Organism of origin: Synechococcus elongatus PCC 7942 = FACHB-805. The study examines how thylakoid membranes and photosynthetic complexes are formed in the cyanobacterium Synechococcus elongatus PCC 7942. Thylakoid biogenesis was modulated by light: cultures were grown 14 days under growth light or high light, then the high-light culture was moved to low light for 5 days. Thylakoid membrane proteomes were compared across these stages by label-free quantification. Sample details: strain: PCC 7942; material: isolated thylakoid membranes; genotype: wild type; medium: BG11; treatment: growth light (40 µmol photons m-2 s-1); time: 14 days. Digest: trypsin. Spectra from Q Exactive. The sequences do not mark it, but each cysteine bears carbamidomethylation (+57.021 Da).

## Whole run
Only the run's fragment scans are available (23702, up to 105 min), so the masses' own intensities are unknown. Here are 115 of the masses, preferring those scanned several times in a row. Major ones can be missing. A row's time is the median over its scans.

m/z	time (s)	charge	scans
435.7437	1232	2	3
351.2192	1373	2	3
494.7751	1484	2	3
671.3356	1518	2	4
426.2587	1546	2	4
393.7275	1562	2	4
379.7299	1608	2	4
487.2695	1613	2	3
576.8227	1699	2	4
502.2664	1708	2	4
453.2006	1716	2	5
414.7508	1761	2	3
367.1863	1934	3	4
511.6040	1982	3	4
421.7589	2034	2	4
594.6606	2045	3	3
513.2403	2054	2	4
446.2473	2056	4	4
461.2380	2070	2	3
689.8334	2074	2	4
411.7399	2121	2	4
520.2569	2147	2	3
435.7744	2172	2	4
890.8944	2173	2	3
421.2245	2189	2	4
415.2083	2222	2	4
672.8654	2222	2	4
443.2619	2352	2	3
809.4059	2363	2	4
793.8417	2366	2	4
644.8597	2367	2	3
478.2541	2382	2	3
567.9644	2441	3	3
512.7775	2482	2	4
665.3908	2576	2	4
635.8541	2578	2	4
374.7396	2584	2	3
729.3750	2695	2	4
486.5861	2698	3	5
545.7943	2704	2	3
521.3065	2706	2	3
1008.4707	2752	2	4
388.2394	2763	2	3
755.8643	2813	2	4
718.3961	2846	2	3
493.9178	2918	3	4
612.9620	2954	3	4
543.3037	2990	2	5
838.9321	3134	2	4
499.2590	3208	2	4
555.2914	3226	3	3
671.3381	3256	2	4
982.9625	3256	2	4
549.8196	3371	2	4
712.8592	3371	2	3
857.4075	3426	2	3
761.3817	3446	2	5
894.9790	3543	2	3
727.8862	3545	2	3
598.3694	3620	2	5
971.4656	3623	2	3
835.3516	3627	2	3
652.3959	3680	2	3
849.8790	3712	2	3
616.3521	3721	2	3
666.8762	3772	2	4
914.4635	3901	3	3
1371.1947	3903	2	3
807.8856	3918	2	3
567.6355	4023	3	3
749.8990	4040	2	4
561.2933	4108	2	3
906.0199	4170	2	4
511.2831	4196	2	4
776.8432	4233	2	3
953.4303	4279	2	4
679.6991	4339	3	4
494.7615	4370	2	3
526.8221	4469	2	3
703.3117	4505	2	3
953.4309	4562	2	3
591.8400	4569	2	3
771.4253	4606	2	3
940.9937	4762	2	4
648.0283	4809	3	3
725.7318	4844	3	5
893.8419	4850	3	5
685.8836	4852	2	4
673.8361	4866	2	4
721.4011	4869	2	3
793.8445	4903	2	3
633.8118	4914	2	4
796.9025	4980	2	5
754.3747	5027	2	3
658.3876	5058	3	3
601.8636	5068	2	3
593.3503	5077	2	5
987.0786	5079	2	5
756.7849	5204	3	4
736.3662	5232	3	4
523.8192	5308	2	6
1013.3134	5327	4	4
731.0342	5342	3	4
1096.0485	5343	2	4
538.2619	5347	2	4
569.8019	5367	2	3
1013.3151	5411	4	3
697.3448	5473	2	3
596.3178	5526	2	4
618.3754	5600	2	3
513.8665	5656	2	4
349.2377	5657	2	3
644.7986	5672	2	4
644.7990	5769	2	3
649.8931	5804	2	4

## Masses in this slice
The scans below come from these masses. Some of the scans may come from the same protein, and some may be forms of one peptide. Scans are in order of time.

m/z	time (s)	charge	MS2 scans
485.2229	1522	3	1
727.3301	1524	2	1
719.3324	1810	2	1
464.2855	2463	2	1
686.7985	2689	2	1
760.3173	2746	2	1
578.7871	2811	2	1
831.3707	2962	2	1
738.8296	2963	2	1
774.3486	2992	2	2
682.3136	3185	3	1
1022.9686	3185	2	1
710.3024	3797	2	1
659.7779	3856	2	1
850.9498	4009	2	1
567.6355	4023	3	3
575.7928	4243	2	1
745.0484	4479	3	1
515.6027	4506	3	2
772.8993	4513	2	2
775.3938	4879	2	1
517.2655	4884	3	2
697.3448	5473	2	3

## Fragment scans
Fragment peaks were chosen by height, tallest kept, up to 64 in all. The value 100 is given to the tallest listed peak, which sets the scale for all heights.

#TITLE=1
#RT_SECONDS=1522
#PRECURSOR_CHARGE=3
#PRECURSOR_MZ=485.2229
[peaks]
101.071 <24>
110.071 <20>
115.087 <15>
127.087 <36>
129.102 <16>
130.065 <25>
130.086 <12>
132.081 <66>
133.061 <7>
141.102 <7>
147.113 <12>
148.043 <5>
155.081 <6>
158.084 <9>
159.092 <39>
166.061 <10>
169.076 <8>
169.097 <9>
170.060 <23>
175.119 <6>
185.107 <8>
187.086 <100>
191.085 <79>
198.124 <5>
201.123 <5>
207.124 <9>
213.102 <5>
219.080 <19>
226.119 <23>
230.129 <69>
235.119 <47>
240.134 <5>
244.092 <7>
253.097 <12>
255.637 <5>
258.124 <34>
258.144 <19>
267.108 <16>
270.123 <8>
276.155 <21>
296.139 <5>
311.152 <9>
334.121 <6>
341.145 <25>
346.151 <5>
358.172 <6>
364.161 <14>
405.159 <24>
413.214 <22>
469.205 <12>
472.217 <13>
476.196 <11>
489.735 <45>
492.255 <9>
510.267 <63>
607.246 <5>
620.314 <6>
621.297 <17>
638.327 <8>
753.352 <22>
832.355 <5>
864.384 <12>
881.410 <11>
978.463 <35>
Interpretation: AWM[Oxidation]APQDQPHEK, probability 99%
Protein: Photosystem II D2 protein (psbD1, P11005) (or a close relative)
Fragment matches:
ion	m/z
Q immonium	101.071
H immonium	110.071
y1-H2O+	129.102
y1-NH3+	130.086
int AP-CO	141.102
y1+	147.113
W immonium	159.092
int AP	169.097
int M[Oxidation]A-CO	191.085
int PQ-CO	198.124
int PH-CO	207.124
int M[Oxidation]A	219.080
int PQ	226.119
a2+	230.129
int PH	235.119
int QD	244.092
y4++	255.637
b2+	258.124
y2-H2O+	258.144
int HE	267.108
y2+	276.155
y5-NH3++	311.152
int WM[Oxidation]	334.121
int PQD	341.145
int PHE-H2O	346.151
int PHE	364.161
b3+	405.159
y3+	413.214
int PQDQ	469.205
b4+	476.196
y8++	489.735
y4-H2O+	492.255
y4+	510.267
y5-H2O+	620.314
y5-NH3+	621.297
y5+	638.327
y6+	753.352
y7-NH3+	864.384
y7+	881.410
y8+	978.463

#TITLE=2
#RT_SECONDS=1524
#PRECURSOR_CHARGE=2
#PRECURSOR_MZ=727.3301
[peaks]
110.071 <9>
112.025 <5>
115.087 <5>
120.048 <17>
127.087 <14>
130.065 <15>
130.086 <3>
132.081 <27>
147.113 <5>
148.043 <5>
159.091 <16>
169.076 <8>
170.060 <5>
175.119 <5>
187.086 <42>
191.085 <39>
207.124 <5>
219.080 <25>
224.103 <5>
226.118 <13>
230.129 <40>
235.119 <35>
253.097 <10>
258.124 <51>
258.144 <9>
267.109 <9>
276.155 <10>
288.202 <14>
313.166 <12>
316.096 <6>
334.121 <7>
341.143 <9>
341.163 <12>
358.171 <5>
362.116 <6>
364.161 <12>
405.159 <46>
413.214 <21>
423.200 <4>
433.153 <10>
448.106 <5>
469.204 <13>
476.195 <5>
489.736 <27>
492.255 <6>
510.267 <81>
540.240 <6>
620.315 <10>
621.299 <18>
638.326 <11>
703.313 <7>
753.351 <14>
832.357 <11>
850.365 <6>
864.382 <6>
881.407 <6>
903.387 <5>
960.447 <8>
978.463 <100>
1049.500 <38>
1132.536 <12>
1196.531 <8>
Same neutral mass as scan 1, in a different charge state and at about the same time. The peaks in common include scan 1's y2+, y3+, y4+, y5+, y6+, y7+, y8+ and y8++.
Interpretation: AWM[Oxidation]APQDQPHEK, probability 99%
Protein: Photosystem II D2 protein (psbD1, P11005) (or a close relative)
Fragment matches:
ion	m/z
H immonium	110.071
y1-NH3+	130.086
y1+	147.113
W immonium	159.091
int M[Oxidation]A-CO	191.085
int PH-CO	207.124
int M[Oxidation]A	219.080
int PQ	226.118
a2+	230.129
int PH	235.119
b2+	258.124
y2-H2O+	258.144
int HE	267.109
y2+	276.155
int WM[Oxidation]	334.121
int PQD	341.143
b3-CH4SO+	341.163
int PHE	364.161
b3+	405.159
y3+	413.214
int PQDQ	469.204
b4+	476.195
y8++	489.736
y4-H2O+	492.255
y4+	510.267
y5-H2O+	620.315
y5-NH3+	621.299
y5+	638.326
int PQDQPH	703.313
y6+	753.351
y7-NH3+	864.382
y7+	881.407
y8-H2O+	960.447
y8+	978.463
y9+	1049.500
y10-CH4SO+	1132.536
y10+	1196.531

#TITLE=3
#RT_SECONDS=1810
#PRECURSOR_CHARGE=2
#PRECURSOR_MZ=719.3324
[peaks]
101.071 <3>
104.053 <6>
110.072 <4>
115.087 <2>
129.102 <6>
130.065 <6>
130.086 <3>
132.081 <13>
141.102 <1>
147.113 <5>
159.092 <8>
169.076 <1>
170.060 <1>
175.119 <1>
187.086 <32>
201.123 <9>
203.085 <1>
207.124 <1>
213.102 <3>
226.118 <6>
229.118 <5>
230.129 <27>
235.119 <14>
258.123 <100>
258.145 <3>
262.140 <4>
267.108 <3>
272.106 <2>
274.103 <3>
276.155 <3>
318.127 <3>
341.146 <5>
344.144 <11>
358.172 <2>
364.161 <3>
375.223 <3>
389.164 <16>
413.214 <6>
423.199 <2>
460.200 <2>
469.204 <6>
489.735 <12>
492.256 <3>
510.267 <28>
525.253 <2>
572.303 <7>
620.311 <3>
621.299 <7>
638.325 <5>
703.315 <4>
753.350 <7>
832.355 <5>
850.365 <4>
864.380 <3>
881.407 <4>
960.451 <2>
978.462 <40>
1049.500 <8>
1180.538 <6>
Relative to scan 2, the neutral mass is about 16.00 Da lighter. Recurring here: that scan's y3+, y4+, y5+, y6+, y7+, y8+, y8++ and y9+. Shifted by that mass: scan 2's b3+ to 389.164, b4+ to 460.200, y10+ to 1180.538.
Interpretation: AWMAPQDQPHEK, probability 99%
Protein: Photosystem II D2 protein (psbD1, P11005) (or a close relative)
Fragment matches:
ion	m/z
Q immonium	101.071
M immonium	104.053
H immonium	110.072
y1-H2O+	129.102
y1-NH3+	130.086
y1+	147.113
W immonium	159.092
int MA	203.085
int PH-CO	207.124
int PQ	226.118
a2+	230.129
int PH	235.119
b2+	258.123
y2-H2O+	258.145
int HE	267.108
y2+	276.155
int WM	318.127
int PQD	341.146
int PHE	364.161
b3+	389.164
y3+	413.214
b4+	460.200
int PQDQ	469.204
y8++	489.735
y4-H2O+	492.256
y4+	510.267
y9++	525.253
y5-H2O+	620.311
y5-NH3+	621.299
y5+	638.325
int PQDQPH	703.315
y6+	753.350
y7-NH3+	864.380
y7+	881.407
y8-H2O+	960.451
y8+	978.462
y9+	1049.500
y10+	1180.538

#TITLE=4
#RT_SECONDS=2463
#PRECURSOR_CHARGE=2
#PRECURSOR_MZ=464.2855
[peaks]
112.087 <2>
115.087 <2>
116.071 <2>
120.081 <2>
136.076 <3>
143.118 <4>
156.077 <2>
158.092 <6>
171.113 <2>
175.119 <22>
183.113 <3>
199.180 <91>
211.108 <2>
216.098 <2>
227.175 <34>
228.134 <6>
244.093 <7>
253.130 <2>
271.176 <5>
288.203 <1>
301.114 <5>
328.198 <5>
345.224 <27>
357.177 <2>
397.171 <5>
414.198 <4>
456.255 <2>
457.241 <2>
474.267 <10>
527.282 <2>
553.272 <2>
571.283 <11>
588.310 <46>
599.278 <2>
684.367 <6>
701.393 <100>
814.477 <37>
Interpretation: ILLNEGIR, probability 99%
Protein: Photosystem II D2 protein (psbD1, P11005) (or a close relative)
Fragment matches:
ion	m/z
R-NH3 immonium	112.087
int GI-CO	143.118
y1-NH3+	158.092
int GI	171.113
y1+	175.119
a2+	199.180
int NE-CO	216.098
b2+	227.175
int LN	228.134
int NE	244.093
y2-NH3+	271.176
y2+	288.203
int NEG	301.114
y3-NH3+	328.198
y3+	345.224
int LNE	357.177
int LNEG	414.198
y4-H2O+	456.255
y4-NH3+	457.241
y4+	474.267
y5-NH3+	571.283
y5+	588.310
y6-NH3+	684.367
y6+	701.393
y7+	814.477

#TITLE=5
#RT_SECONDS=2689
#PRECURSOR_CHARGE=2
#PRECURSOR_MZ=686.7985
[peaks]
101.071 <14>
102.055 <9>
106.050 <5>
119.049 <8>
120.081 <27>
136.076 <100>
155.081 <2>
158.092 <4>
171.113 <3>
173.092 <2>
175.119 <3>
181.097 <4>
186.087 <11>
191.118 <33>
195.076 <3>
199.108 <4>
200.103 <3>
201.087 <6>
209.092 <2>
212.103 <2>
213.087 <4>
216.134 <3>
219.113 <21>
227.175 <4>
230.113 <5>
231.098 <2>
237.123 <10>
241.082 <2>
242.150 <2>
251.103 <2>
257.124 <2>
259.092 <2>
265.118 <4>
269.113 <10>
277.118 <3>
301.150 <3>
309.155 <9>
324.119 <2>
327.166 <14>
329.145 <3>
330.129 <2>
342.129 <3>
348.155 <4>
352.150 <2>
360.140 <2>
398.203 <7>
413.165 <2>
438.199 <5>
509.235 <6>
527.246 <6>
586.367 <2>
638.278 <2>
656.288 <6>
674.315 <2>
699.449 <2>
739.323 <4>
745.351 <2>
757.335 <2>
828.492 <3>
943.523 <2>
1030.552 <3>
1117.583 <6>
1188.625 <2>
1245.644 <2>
Interpretation: AFEPTQAEETYS, probability 80%
Protein: Photosystem II D2 protein (psbD1, P11005) (or a close relative), if the peptide is right
Fragment matches:
ion	m/z
Q immonium	101.071
E immonium	102.055
y1+	106.050
F immonium	120.081
Y immonium	136.076
int PT-CO	171.113
int AE-CO	173.092
int PT-H2O	181.097
a2+	191.118
int PT	199.108
int QA	200.103
int AE	201.087
int TQ-H2O	212.103
int ET-H2O	213.087
b2+	219.113
int TQ	230.113
int ET	231.098
int TY-CO	237.123
int EE-H2O	241.082
y2-H2O+	251.103
int EE	259.092
int TY	265.118
y2+	269.113
int FE	277.118
int TQA	301.150
int PTQ-H2O	309.155
int PTQ	327.166
int QAE	329.145
int AEE	330.129
int EET-H2O	342.129
b3+	348.155
y3-H2O+	352.150
int EET	360.140
int PTQA	398.203
int PTQAE	527.246
int PTQAEE	656.288
b6+	674.315
b7+	745.351

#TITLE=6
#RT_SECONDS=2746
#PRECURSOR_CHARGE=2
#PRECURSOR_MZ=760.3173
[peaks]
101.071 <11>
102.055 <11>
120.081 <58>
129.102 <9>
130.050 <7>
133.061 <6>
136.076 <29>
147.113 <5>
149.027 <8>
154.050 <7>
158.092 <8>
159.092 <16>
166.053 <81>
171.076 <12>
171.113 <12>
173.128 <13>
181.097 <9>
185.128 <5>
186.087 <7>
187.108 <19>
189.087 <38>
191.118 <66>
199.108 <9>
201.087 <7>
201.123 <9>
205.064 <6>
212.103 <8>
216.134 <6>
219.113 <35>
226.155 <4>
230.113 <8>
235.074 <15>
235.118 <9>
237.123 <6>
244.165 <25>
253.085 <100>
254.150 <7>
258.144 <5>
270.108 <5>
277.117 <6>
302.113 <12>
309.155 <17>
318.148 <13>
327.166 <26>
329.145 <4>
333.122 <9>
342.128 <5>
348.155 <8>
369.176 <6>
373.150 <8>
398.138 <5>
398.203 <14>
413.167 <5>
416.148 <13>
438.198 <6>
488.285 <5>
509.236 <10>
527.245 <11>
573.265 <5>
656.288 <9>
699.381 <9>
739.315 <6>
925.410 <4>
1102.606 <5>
Interpretation: AFEPTQAEETYSM[Oxidation], probability 65%
Protein: Photosystem II D2 protein (psbD1, P11005) (or a close relative), if the peptide is right
Fragment matches:
ion	m/z
Q immonium	101.071
E immonium	102.055
F immonium	120.081
Y immonium	136.076
y1+	166.053
int PT-CO	171.113
int PT-H2O	181.097
y2-CH4SO+	189.087
a2+	191.118
int PT	199.108
int AE	201.087
int TQ-H2O	212.103
b2+	219.113
int TQ	230.113
y2-H2O+	235.074
y2+	253.085
int FE	277.117
int PTQ-H2O	309.155
int PTQ	327.166
int QAE	329.145
b3+	348.155
y3-H2O+	398.138
int PTQA	398.203
y3+	416.148
int PTQAE	527.245
int PTQAEE	656.288

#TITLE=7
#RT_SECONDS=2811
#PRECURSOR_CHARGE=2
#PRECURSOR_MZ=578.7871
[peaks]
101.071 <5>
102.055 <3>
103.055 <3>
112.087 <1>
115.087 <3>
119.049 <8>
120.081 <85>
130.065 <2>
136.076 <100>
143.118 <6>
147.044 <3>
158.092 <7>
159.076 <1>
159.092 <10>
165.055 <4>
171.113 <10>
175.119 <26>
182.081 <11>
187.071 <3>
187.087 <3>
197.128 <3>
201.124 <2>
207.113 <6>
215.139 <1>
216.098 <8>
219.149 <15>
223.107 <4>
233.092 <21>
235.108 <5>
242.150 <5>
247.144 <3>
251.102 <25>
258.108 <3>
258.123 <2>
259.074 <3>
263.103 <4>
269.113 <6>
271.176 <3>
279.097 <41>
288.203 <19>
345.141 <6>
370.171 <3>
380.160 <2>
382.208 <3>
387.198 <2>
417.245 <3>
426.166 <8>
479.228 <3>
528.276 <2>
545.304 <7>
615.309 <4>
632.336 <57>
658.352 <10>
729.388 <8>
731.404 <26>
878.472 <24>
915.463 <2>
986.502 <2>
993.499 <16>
Interpretation: YDFVSQELR, probability 99%
Protein: Photosystem II D2 protein (psbD1, P11005) (or a close relative)
Fragment matches:
ion	m/z
Q immonium	101.071
E immonium	102.055
R-NH3 immonium	112.087
F immonium	120.081
Y immonium	136.076
y1-NH3+	158.092
y1+	175.119
int SQ	216.098
int FV-CO	219.149
int DF-CO	235.108
int FV	247.144
a2+	251.102
int QE	258.108
int DF	263.103
y2-NH3+	271.176
b2+	279.097
y2+	288.203
int SQE	345.141
y3+	417.245
b3+	426.166
y4-NH3+	528.276
y4+	545.304
y5-NH3+	615.309
y5+	632.336
y6+	731.404
y7+	878.472
y8+	993.499

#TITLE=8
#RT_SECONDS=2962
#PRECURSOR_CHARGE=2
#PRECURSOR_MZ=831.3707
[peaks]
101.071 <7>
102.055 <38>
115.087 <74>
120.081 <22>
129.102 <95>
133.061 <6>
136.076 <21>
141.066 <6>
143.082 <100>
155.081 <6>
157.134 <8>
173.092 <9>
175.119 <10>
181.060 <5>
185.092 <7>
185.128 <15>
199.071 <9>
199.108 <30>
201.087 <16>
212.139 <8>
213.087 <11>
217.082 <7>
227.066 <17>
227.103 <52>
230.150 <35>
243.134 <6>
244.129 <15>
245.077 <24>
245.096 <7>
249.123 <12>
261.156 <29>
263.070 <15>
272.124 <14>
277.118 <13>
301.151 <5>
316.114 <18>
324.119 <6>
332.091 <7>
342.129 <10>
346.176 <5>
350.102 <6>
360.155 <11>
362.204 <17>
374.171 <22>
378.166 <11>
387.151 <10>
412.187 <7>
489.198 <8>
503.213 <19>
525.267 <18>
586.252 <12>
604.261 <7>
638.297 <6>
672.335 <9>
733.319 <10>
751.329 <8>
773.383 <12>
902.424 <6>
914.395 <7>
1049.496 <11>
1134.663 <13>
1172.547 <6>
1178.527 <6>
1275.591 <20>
Interpretation: AAEDPEFETFYTKN, probability 99%
Protein: Photosystem II D2 protein (psbD1, P11005) (or a close relative)
Fragment matches:
ion	m/z
E immonium	102.055
a2+	115.087
F immonium	120.081
y1+	133.061
Y immonium	136.076
b2+	143.082
a3+	244.129
y2+	261.156
b3+	272.124
int AED	316.114
int EDP-H2O	324.119
int EDP	342.129
int FET-H2O	360.155
y3+	362.204
int PEF	374.171
int FET	378.166
b4+	387.151
int TFY	412.187
int DPEF	489.198
int PEFE	503.213
y4+	525.267
int PEFET	604.261
y10++	638.297
y5+	672.335
y12-H2O++	751.329
y6+	773.383
y7+	902.424
y8+	1049.496
y9+	1178.527
y10+	1275.591

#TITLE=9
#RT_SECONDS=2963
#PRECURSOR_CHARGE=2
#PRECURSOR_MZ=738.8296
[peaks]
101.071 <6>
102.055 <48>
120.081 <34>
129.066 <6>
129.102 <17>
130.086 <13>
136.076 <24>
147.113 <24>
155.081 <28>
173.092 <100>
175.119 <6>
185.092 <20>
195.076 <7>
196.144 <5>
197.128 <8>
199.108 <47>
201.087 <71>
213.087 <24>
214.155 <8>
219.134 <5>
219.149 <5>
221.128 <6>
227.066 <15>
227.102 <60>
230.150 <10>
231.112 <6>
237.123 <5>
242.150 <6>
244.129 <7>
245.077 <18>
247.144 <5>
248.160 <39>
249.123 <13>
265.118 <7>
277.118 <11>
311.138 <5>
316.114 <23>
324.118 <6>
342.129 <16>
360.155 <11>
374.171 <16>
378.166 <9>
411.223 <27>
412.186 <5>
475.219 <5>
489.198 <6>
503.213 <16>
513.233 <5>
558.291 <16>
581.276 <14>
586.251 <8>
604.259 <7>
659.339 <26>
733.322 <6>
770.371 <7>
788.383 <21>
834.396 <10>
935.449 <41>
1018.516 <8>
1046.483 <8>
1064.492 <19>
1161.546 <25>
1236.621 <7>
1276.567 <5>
Interpretation: AEDPEFETFYTK, probability 99%
Protein: Photosystem II D2 protein (psbD1, P11005) (or a close relative)
Fragment matches:
ion	m/z
E immonium	102.055
F immonium	120.081
y1-H2O+	129.102
y1-NH3+	130.086
Y immonium	136.076
y1+	147.113
a2+	173.092
int DP-CO	185.092
int PE-CO	199.108
b2+	201.087
int DP	213.087
int TF-CO	221.128
int ED-H2O	227.066
int PE	227.102
y2-H2O+	230.150
int TF-H2O	231.112
int YT-CO	237.123
int ED	245.077
y2+	248.160
int TF	249.123
int YT	265.118
int EF	277.118
int FY	311.138
b3+	316.114
int EDP-H2O	324.118
int EDP	342.129
int FET-H2O	360.155
int PEF	374.171
int FET	378.166
y3+	411.223
int TFY	412.186
int DPEF	489.198
int PEFE	503.213
int TFYT	513.233
y4+	558.291
y9++	581.276
int PEFET	604.259
y5+	659.339
y6-H2O+	770.371
y6+	788.383
y7+	935.449
y8-H2O+	1046.483
y8+	1064.492
y9+	1161.546
y10+	1276.567

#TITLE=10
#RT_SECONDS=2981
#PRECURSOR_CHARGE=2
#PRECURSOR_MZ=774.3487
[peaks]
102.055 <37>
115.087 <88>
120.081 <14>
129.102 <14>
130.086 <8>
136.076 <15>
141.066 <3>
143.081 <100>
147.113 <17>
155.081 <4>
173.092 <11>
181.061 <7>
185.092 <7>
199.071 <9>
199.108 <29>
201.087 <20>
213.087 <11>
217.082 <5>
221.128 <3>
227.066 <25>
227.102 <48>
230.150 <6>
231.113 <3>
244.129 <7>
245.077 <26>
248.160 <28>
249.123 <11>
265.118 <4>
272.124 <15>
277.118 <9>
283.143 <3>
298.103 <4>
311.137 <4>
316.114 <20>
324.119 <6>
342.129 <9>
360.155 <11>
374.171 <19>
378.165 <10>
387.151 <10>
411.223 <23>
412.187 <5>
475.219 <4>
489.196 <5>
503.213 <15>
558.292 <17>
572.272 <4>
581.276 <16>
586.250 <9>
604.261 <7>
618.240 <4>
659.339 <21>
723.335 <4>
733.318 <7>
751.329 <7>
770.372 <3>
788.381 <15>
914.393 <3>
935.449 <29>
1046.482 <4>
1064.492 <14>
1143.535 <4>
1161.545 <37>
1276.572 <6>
Against scan 9, this peptide measures about 71.04 Da heavier. Shared peaks include scan 9's y4+, y5+, y6+, y7+, y8+, y9+, y9++ and y10+. Moved by the same mass: that scan's b2+ to 272.124 (b3+ here), b3+ to 387.151 (b4+ here).
Interpretation: AAEDPEFETFYTK, probability 99%
Protein: Photosystem II D2 protein (psbD1, P11005) (or a close relative)
Fragment matches:
ion	m/z
E immonium	102.055
a2+	115.087
F immonium	120.081
y1-H2O+	129.102
y1-NH3+	130.086
Y immonium	136.076
b2+	143.081
y1+	147.113
int AE-CO	173.092
int DP-CO	185.092
int PE-CO	199.108
int AE	201.087
int DP	213.087
int ED-CO	217.082
int TF-CO	221.128
int ED-H2O	227.066
int PE	227.102
y2-H2O+	230.150
int TF-H2O	231.113
a3+	244.129
int ED	245.077
y2+	248.160
int TF	249.123
int YT	265.118
b3+	272.124
int EF	277.118
int FY-CO	283.143
int AED-H2O	298.103
int FY	311.137
int AED	316.114
int EDP-H2O	324.119
int EDP	342.129
int FET-H2O	360.155
int PEF	374.171
int FET	378.165
b4+	387.151
y3+	411.223
int TFY	412.187
int DPEF	489.196
int PEFE	503.213
y4+	558.292
y9-H2O++	572.272
y9++	581.276
int PEFET	604.261
y5+	659.339
int PEFETF	751.329
y6-H2O+	770.372
y6+	788.381
y7+	935.449
y8-H2O+	1046.482
y8+	1064.492
y9-H2O+	1143.535
y9+	1161.545
y10+	1276.572

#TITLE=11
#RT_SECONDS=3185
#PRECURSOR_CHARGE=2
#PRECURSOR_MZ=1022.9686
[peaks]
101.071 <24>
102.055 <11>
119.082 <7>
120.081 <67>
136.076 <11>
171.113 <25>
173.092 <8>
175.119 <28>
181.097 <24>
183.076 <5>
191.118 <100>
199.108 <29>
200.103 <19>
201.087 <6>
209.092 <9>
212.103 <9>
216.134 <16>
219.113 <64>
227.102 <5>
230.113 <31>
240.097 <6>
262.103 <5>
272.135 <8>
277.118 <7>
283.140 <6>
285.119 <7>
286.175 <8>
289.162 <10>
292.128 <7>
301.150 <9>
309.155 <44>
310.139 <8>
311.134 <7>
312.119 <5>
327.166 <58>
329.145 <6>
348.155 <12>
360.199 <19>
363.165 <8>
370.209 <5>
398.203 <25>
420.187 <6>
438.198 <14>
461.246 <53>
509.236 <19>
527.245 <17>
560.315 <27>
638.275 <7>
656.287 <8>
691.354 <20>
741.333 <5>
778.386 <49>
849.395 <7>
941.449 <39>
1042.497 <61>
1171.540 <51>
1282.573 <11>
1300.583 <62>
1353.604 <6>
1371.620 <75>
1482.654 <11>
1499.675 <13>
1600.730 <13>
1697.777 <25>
Interpretation: AFEPTQAEETYSMVTANR, probability 99%
Protein: Photosystem II D2 protein (psbD1, P11005) (or a close relative)
Fragment matches:
ion	m/z
Q immonium	101.071
E immonium	102.055
F immonium	120.081
Y immonium	136.076
int PT-CO	171.113
int TA	173.092
y1+	175.119
int PT-H2O	181.097
int AE-H2O	183.076
a2+	191.118
int PT	199.108
int QA	200.103
int AE	201.087
int EP-H2O	209.092
int TQ-H2O	212.103
b2+	219.113
int EP	227.102
int TQ	230.113
y2-NH3+	272.135
int FE	277.118
int TQA-H2O	283.140
y2+	289.162
int TQA	301.150
int PTQ-H2O	309.155
int QAE-H2O	311.134
int PTQ	327.166
int QAE	329.145
b3+	348.155
y3+	360.199
int PTQA	398.203
y4+	461.246
int PTQAE	527.245
y5+	560.315
int PTQAEE	656.287
y6+	691.354
y13-H2O++	741.333
y7+	778.386
y15++	849.395
y8+	941.449
y9+	1042.497
y10+	1171.540
y11-H2O+	1282.573
y11+	1300.583
y12-H2O+	1353.604
y12+	1371.620
y13-NH3+	1482.654
y13+	1499.675
y14+	1600.730
y15+	1697.777

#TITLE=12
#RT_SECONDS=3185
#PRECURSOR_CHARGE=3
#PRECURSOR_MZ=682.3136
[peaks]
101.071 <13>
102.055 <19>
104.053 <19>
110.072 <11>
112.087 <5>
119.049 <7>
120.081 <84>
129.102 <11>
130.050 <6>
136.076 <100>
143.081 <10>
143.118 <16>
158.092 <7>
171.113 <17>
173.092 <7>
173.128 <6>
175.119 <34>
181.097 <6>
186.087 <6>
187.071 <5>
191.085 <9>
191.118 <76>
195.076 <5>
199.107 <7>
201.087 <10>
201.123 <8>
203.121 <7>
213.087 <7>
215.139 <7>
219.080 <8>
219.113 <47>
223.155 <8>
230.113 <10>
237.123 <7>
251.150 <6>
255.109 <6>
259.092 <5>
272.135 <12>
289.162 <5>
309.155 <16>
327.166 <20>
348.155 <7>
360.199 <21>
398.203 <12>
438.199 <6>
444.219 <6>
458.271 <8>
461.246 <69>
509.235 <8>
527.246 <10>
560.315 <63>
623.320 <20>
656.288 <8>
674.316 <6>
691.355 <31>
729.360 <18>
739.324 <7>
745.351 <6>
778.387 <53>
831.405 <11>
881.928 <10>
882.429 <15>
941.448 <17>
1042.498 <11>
Same neutral mass as scan 11, in a different charge state and at about the same time. Recurring here: that scan's y2+, y3+, y4+, y5+, y6+, y7+, y8+ and y9+.
Interpretation: AFEPTQAEETYSMVTANR, probability 99%
Protein: Photosystem II D2 protein (psbD1, P11005) (or a close relative)
Fragment matches:
ion	m/z
Q immonium	101.071
E immonium	102.055
M immonium	104.053
R-NH3 immonium	112.087
F immonium	120.081
Y immonium	136.076
y1-NH3+	158.092
int PT-CO	171.113
int TA	173.092
int VT-CO	173.128
y1+	175.119
int PT-H2O	181.097
int AN	186.087
int SM-CO	191.085
a2+	191.118
int PT	199.107
int AE	201.087
int VT	201.123
int SM	219.080
b2+	219.113
int TQ	230.113
int EE	259.092
y2-NH3+	272.135
y2+	289.162
int PTQ-H2O	309.155
int PTQ	327.166
b3+	348.155
y3+	360.199
int PTQA	398.203
y4-NH3+	444.219
y4+	461.246
int PTQAE	527.246
y5+	560.315
int PTQAEE	656.288
b6+	674.316
y6+	691.355
b7+	745.351
y7+	778.387
y8+	941.448
y9+	1042.498

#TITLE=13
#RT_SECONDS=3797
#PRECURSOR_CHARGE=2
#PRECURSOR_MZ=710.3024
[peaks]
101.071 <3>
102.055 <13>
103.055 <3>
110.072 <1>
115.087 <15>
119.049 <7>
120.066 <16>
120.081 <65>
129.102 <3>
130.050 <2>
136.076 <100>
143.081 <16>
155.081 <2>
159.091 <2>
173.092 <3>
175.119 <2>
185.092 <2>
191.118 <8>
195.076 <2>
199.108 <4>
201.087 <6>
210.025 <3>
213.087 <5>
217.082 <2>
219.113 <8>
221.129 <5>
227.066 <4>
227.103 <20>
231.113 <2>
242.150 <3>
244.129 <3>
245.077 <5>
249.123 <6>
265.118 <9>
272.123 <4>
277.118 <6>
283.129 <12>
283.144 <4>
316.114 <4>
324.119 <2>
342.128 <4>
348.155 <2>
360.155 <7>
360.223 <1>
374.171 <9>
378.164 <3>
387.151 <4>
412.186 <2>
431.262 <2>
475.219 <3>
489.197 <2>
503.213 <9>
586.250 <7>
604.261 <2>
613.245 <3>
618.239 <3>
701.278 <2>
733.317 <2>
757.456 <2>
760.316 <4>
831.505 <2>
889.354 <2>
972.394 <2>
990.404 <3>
Against scan 10, this peptide measures about 128.09 Da lighter. Recurring here: scan 10's b2+, b3+ and b4+. Moved by the same mass: that scan's y2+ to 120.066 (y1+ here), y3+ to 283.129 (y2+ here).
Interpretation: AAEDPEFETFYT, probability 99%
Protein: Photosystem II D2 protein (psbD1, P11005) (or a close relative)
Fragment matches:
ion	m/z
y1-H2O+	102.055
a2+	115.087
y1+	120.066
F immonium	120.081
Y immonium	136.076
b2+	143.081
int AE-CO	173.092
int DP-CO	185.092
int PE-CO	199.108
int AE	201.087
int DP	213.087
int ED-CO	217.082
int TF-CO	221.129
int ED-H2O	227.066
int PE	227.103
int TF-H2O	231.113
a3+	244.129
int ED	245.077
int TF	249.123
y2-H2O+	265.118
b3+	272.123
int EF	277.118
y2+	283.129
int AED	316.114
int EDP-H2O	324.119
int EDP	342.128
int FET-H2O	360.155
int PEF	374.171
int FET	378.164
b4+	387.151
y3-H2O+	412.186
int DPEF	489.197
int PEFE	503.213
int PEFET	604.261
b6+	613.245
b7+	760.316
b8+	889.354
b9-H2O+	972.394
b9+	990.404

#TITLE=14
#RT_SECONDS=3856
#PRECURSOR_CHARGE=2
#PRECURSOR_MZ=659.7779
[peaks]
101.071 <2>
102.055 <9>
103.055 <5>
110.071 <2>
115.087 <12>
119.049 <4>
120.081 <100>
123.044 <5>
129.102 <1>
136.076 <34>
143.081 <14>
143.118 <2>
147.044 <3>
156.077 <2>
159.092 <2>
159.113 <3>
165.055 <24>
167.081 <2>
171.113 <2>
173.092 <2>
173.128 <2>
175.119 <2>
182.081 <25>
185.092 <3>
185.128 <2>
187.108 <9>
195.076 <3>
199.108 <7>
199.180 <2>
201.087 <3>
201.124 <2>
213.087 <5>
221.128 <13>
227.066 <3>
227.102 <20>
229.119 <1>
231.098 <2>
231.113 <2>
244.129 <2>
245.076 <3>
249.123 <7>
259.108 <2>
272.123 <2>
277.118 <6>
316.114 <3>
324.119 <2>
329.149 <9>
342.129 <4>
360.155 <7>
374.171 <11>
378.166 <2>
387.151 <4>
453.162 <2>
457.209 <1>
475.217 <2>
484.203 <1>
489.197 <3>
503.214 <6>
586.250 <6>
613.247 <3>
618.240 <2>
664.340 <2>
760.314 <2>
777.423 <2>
Relative to scan 13, the neutral mass is about 101.05 Da lighter. The peaks in common include that scan's b2+, b3+, b4+, b6+ and b7+. Shifted by that mass: scan 13's y2+ to 182.081 (y1+ here).
Interpretation: AAEDPEFETFY, probability 99%
Protein: Photosystem II D2 protein (psbD1, P11005) (or a close relative)
Fragment matches:
ion	m/z
E immonium	102.055
a2+	115.087
F immonium	120.081
Y immonium	136.076
b2+	143.081
int AE-CO	173.092
y1+	182.081
int DP-CO	185.092
int PE-CO	199.108
int AE	201.087
int DP	213.087
int TF-CO	221.128
int ED-H2O	227.066
int PE	227.102
int ET	231.098
int TF-H2O	231.113
a3+	244.129
int ED	245.076
int TF	249.123
int EF-H2O	259.108
b3+	272.123
int EF	277.118
int AED	316.114
int EDP-H2O	324.119
y2+	329.149
int EDP	342.129
int FET-H2O	360.155
int PEF	374.171
int FET	378.166
b4+	387.151
b5+	484.203
int DPEF	489.197
int PEFE	503.214
b6+	613.247
b7+	760.314

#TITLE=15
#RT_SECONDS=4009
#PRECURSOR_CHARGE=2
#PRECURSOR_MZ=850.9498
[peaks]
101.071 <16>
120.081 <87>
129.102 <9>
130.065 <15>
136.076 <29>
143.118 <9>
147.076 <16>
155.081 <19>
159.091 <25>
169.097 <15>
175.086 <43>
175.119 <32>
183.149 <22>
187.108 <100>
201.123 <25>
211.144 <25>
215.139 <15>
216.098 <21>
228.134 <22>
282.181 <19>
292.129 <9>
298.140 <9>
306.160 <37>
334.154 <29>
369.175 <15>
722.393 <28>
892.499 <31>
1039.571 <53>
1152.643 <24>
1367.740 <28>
Interpretation: FWSQIFGIAFSNKR, probability 90%
Protein: Photosystem II D2 protein (psbD1, P11005) (or a close relative)
Fragment matches:
ion	m/z
Q immonium	101.071
F immonium	120.081
W immonium	159.091
y1+	175.119
int SQ	216.098
a2+	306.160
b2+	334.154
y6+	722.393
y8+	892.499
y9+	1039.571
y10+	1152.643
y12+	1367.740

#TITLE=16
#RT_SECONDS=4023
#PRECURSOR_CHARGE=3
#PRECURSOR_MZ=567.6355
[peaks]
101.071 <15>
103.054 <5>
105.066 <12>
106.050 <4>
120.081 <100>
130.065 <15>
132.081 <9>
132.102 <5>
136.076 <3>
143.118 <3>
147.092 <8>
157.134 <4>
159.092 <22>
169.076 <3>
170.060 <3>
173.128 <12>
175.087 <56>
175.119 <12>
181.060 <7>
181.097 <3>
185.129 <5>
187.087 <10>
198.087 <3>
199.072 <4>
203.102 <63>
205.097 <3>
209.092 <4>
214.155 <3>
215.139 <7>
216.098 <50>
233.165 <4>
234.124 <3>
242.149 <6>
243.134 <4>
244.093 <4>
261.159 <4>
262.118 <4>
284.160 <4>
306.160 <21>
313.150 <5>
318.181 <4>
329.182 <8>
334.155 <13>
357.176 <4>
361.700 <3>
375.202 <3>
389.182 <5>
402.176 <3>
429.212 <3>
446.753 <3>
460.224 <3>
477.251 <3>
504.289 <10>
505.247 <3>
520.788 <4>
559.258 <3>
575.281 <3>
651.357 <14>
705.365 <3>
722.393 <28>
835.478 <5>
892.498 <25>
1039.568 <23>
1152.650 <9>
The same neutral mass as scan 15, at another charge and at about the same time. The peaks in common include scan 15's b2+, y1+, y6+, y8+, y9+ and y10+.
Interpretation: FWSQIFGIAFSNKR, probability 98%
Protein: Photosystem II D2 protein (psbD1, P11005) (or a close relative)
Fragment matches:
ion	m/z
Q immonium	101.071
F immonium	120.081
int IA-CO	157.134
W immonium	159.092
y1+	175.119
int IA	185.129
int SQ-H2O	198.087
int FG	205.097
int QI-CO	214.155
int SQ	216.098
int IF-CO	233.165
int QI	242.149
int IF	261.159
a2+	306.160
int IFG	318.181
int SQI	329.182
b2+	334.155
y6++	361.700
int WSQ	402.176
y8++	446.753
y4+	504.289
y5+	651.357
y6-NH3+	705.365
y6+	722.393
y7+	835.478
y8+	892.498
y9+	1039.568
y10+	1152.650

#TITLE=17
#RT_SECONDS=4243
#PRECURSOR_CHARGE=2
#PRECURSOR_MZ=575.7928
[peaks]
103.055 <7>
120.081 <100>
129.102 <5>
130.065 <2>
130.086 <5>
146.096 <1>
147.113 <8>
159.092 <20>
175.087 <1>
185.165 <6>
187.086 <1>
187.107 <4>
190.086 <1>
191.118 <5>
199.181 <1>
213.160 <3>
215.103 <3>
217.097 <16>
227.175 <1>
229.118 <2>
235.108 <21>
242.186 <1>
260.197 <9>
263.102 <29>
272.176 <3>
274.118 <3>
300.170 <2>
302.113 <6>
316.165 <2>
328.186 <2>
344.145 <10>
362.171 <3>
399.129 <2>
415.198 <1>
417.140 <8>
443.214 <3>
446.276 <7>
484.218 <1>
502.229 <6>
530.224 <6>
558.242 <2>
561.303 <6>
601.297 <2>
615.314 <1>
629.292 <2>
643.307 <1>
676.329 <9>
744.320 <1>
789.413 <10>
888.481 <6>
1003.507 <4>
Interpretation: FDVLDDWLK, probability 99%
Protein: Photosystem II D2 protein (psbD1, P11005) (or a close relative)
Fragment matches:
ion	m/z
F immonium	120.081
y1-H2O+	129.102
y1-NH3+	130.086
y1+	147.113
W immonium	159.092
int VL-CO	185.165
int DV-CO	187.107
int VL	213.160
int DV	215.103
int LD	229.118
a2+	235.108
y2-H2O+	242.186
y2+	260.197
b2+	263.102
int WL-CO	272.176
int DW-CO	274.118
int WL	300.170
int DW	302.113
int DVL	328.186
int LDD	344.145
b3+	362.171
int DWL	415.198
int DDW	417.140
int DVLD	443.214
y3+	446.276
int LDDW	530.224
y4+	561.303
y5+	676.329
y6+	789.413
y7+	888.481
y8+	1003.507

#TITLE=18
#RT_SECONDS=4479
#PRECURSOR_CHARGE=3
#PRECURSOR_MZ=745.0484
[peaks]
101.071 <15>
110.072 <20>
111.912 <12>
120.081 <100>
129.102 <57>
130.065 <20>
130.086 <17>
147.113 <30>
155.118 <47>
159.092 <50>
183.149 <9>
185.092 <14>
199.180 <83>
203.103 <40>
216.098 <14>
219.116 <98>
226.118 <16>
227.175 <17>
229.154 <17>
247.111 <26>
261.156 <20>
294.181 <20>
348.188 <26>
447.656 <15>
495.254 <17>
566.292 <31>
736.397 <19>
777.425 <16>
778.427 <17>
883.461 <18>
Interpretation: M[Oxidation]VTANRFWSQIFGIAFSNK, probability 90%
Protein: Photosystem II D2 protein (psbD1, P11005) (or a close relative)
Fragment matches:
ion	m/z
Q immonium	101.071
F immonium	120.081
y1-H2O+	129.102
y1-NH3+	130.086
y1+	147.113
W immonium	159.092
int SQ	216.098
a2+	219.116
b2+	247.111
y2+	261.156
y3+	348.188
y4+	495.254
y5+	566.292
y7+	736.397
y8+	883.461

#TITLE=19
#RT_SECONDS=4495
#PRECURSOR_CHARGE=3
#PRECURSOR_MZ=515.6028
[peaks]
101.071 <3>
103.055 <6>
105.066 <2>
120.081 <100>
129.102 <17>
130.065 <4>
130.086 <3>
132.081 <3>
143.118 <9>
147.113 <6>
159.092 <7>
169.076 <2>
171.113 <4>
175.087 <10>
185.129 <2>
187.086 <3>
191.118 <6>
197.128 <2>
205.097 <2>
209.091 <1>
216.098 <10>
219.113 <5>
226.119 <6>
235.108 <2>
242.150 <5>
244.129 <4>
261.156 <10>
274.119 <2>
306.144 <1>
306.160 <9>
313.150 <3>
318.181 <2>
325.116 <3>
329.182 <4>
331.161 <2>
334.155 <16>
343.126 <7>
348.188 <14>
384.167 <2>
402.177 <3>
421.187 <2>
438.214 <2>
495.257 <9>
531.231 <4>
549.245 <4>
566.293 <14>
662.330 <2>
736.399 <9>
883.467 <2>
Relative to scan 16, this peptide measures about 156.10 Da lighter. Shared peaks include scan 16's b2+. Moved by the same mass: that scan's y4+ to 348.188 (y3+ here), y5+ to 495.257 (y4+ here), y6+ to 566.293 (y5+ here), y8+ to 736.399 (y7+ here), y9+ to 883.467 (y8+ here).
Interpretation: FWSQIFGIAFSNK, probability 99%
Protein: Photosystem II D2 protein (psbD1, P11005) (or a close relative)
Fragment matches:
ion	m/z
Q immonium	101.071
F immonium	120.081
y1-H2O+	129.102
y1-NH3+	130.086
int GI-CO	143.118
y1+	147.113
W immonium	159.092
int GI	171.113
int IA	185.129
int AF-CO	191.118
int FG	205.097
int SQ	216.098
int AF	219.113
int FS	235.108
int QI	242.150
y2-NH3+	244.129
y2+	261.156
int WS	274.119
int AFS	306.144
a2+	306.160
int IFG	318.181
int SQI	329.182
y3-NH3+	331.161
b2+	334.155
y3+	348.188
int WSQ-H2O	384.167
int WSQ	402.177
b3+	421.187
y4+	495.257
b4-H2O+	531.231
b4+	549.245
y5+	566.293
b5+	662.330
y7+	736.399
y8+	883.467

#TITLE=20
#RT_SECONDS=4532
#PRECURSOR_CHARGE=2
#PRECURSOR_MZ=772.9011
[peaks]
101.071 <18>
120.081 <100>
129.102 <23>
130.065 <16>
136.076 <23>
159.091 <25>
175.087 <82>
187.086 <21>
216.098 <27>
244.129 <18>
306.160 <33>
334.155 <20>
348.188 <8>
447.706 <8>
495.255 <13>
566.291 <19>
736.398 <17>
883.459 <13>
The same neutral mass as scan 19, at another charge. The peaks in common include that scan's b2+, y3+, y4+, y5+, y7+ and y8+.
Interpretation: FWSQIFGIAFSNK, probability 99%
Protein: Photosystem II D2 protein (psbD1, P11005) (or a close relative)
Fragment matches:
ion	m/z
Q immonium	101.071
F immonium	120.081
y1-H2O+	129.102
W immonium	159.091
int SQ	216.098
y2-NH3+	244.129
a2+	306.160
b2+	334.155
y3+	348.188
y4+	495.255
y5+	566.291
y7+	736.398
y8+	883.459

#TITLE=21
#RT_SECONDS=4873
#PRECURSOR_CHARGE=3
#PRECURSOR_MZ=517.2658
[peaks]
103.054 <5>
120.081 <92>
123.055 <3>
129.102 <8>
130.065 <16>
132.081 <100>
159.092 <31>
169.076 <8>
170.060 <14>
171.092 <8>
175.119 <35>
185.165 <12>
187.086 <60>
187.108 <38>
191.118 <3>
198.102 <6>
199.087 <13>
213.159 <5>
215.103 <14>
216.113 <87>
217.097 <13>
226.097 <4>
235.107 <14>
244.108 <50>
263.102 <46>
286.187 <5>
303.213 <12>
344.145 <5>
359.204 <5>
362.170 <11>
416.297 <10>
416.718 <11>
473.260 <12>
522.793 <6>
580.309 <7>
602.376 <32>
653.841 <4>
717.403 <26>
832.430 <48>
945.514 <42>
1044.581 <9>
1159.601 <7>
Interpretation: GWFDVLDDWLKR, probability 99%
Protein: Photosystem II D2 protein (psbD1, P11005) (or a close relative)
Fragment matches:
ion	m/z
F immonium	120.081
W immonium	159.092
y1+	175.119
int VL-CO	185.165
int DV-CO	187.108
int VL	213.159
int DV	215.103
a2+	216.113
b2-H2O+	226.097
int FD-CO	235.107
b2+	244.108
int FD	263.102
y2-NH3+	286.187
y2+	303.213
int LDD	344.145
y5++	359.204
int FDV	362.170
y3+	416.297
y6++	416.718
y7++	473.260
y8++	522.793
y9++	580.309
y4+	602.376
y10++	653.841
y5+	717.403
y6+	832.430
y7+	945.514
y8+	1044.581
y9+	1159.601

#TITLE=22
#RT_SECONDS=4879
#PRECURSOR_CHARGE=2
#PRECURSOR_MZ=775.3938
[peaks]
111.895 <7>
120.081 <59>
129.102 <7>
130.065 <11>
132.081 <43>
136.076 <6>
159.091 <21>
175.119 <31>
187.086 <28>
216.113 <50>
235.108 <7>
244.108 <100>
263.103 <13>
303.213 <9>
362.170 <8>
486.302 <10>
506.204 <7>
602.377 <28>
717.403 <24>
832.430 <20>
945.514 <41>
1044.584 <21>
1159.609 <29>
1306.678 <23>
The same neutral mass as scan 21, at another charge and at about the same time. The peaks in common include scan 21's y1+, y2+, y4+, y5+, y6+, y7+, y8+ and y9+.
Interpretation: GWFDVLDDWLKR, probability 99%
Protein: Photosystem II D2 protein (psbD1, P11005) (or a close relative)
Fragment matches:
ion	m/z
F immonium	120.081
W immonium	159.091
y1+	175.119
a2+	216.113
int FD-CO	235.108
b2+	244.108
int FD	263.103
y2+	303.213
int FDV	362.170
b4+	506.204
y4+	602.377
y5+	717.403
y6+	832.430
y7+	945.514
y8+	1044.584
y9+	1159.609
y10+	1306.678

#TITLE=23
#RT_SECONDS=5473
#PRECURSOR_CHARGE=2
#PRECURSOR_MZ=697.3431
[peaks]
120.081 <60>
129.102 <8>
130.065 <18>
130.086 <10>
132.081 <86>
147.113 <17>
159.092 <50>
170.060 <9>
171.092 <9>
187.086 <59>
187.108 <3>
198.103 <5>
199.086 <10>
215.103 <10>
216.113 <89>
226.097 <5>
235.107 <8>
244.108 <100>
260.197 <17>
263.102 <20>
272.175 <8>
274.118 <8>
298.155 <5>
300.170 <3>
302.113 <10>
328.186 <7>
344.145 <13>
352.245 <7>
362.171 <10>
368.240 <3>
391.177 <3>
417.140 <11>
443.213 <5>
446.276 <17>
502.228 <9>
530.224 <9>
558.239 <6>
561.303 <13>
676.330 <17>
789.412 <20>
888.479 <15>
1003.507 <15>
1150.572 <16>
Relative to scan 22, this peptide measures about 156.10 Da lighter. Recurring here: that scan's b2+. Moved by the same mass: that scan's y2+ to 147.113 (y1+ here), y4+ to 446.276 (y3+ here), y5+ to 561.303 (y4+ here), y6+ to 676.330 (y5+ here), y7+ to 789.412 (y6+ here).
Interpretation: GWFDVLDDWLK, probability 99%
Protein: Photosystem II D2 protein (psbD1, P11005) (or a close relative)
Fragment matches:
ion	m/z
F immonium	120.081
y1-H2O+	129.102
y1-NH3+	130.086
y1+	147.113
W immonium	159.092
int DV-CO	187.108
int DV	215.103
a2+	216.113
b2-H2O+	226.097
int FD-CO	235.107
b2+	244.108
y2+	260.197
int FD	263.102
int WL-CO	272.175
int DW-CO	274.118
int WL	300.170
int DW	302.113
int DVL	328.186
int LDD	344.145
int FDV	362.171
b3+	391.177
int DDW	417.140
int DVLD	443.213
y3+	446.276
int LDDW	530.224
y4+	561.303
y5+	676.330
y6+	789.412
y7+	888.479
y8+	1003.507
y9+	1150.572

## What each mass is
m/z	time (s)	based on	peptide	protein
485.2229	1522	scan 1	AWM[Oxidation]APQDQPHEK	psbD1 (or a close relative)
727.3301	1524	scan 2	AWM[Oxidation]APQDQPHEK	psbD1 (or a close relative)
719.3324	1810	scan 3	AWMAPQDQPHEK	psbD1 (or a close relative)
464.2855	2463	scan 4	ILLNEGIR	psbD1 (or a close relative)
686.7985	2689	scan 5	AFEPTQAEETYS (uncertain)	psbD1 (or a close relative), if the peptide is right
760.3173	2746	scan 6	AFEPTQAEETYSM[Oxidation] (uncertain)	psbD1 (or a close relative), if the peptide is right
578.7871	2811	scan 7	YDFVSQELR	psbD1 (or a close relative)
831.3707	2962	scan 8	AAEDPEFETFYTKN	psbD1 (or a close relative)
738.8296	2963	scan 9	AEDPEFETFYTK	psbD1 (or a close relative)
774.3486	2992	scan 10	AAEDPEFETFYTK	psbD1 (or a close relative)
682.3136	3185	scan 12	AFEPTQAEETYSMVTANR	psbD1 (or a close relative)
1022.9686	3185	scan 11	AFEPTQAEETYSMVTANR	psbD1 (or a close relative)
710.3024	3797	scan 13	AAEDPEFETFYT	psbD1 (or a close relative)
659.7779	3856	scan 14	AAEDPEFETFY	psbD1 (or a close relative)
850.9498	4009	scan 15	FWSQIFGIAFSNKR	psbD1 (or a close relative)
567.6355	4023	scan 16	FWSQIFGIAFSNKR	psbD1 (or a close relative)
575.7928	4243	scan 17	FDVLDDWLK	psbD1 (or a close relative)
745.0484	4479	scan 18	M[Oxidation]VTANRFWSQIFGIAFSNK	psbD1 (or a close relative)
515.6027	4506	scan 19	FWSQIFGIAFSNK	psbD1 (or a close relative)
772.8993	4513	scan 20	FWSQIFGIAFSNK	psbD1 (or a close relative)
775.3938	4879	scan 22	GWFDVLDDWLKR	psbD1 (or a close relative)
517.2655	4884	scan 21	GWFDVLDDWLKR	psbD1 (or a close relative)
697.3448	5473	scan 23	GWFDVLDDWLK	psbD1 (or a close relative)

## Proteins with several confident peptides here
- Scans 1, 2, 3, 4, 7, 8, 9, 10, 11, 12, 13, 14, 15, 16, 17, 18, 19, 20, 21, 22 and 23: 15 peptides of Photosystem II D2 protein (psbD1, P11005). These scans cover residues 13-24, 234-265 and 296-338 of its 352 residues. Each could also come from a close relative. Scans 5 and 6 may belong here too.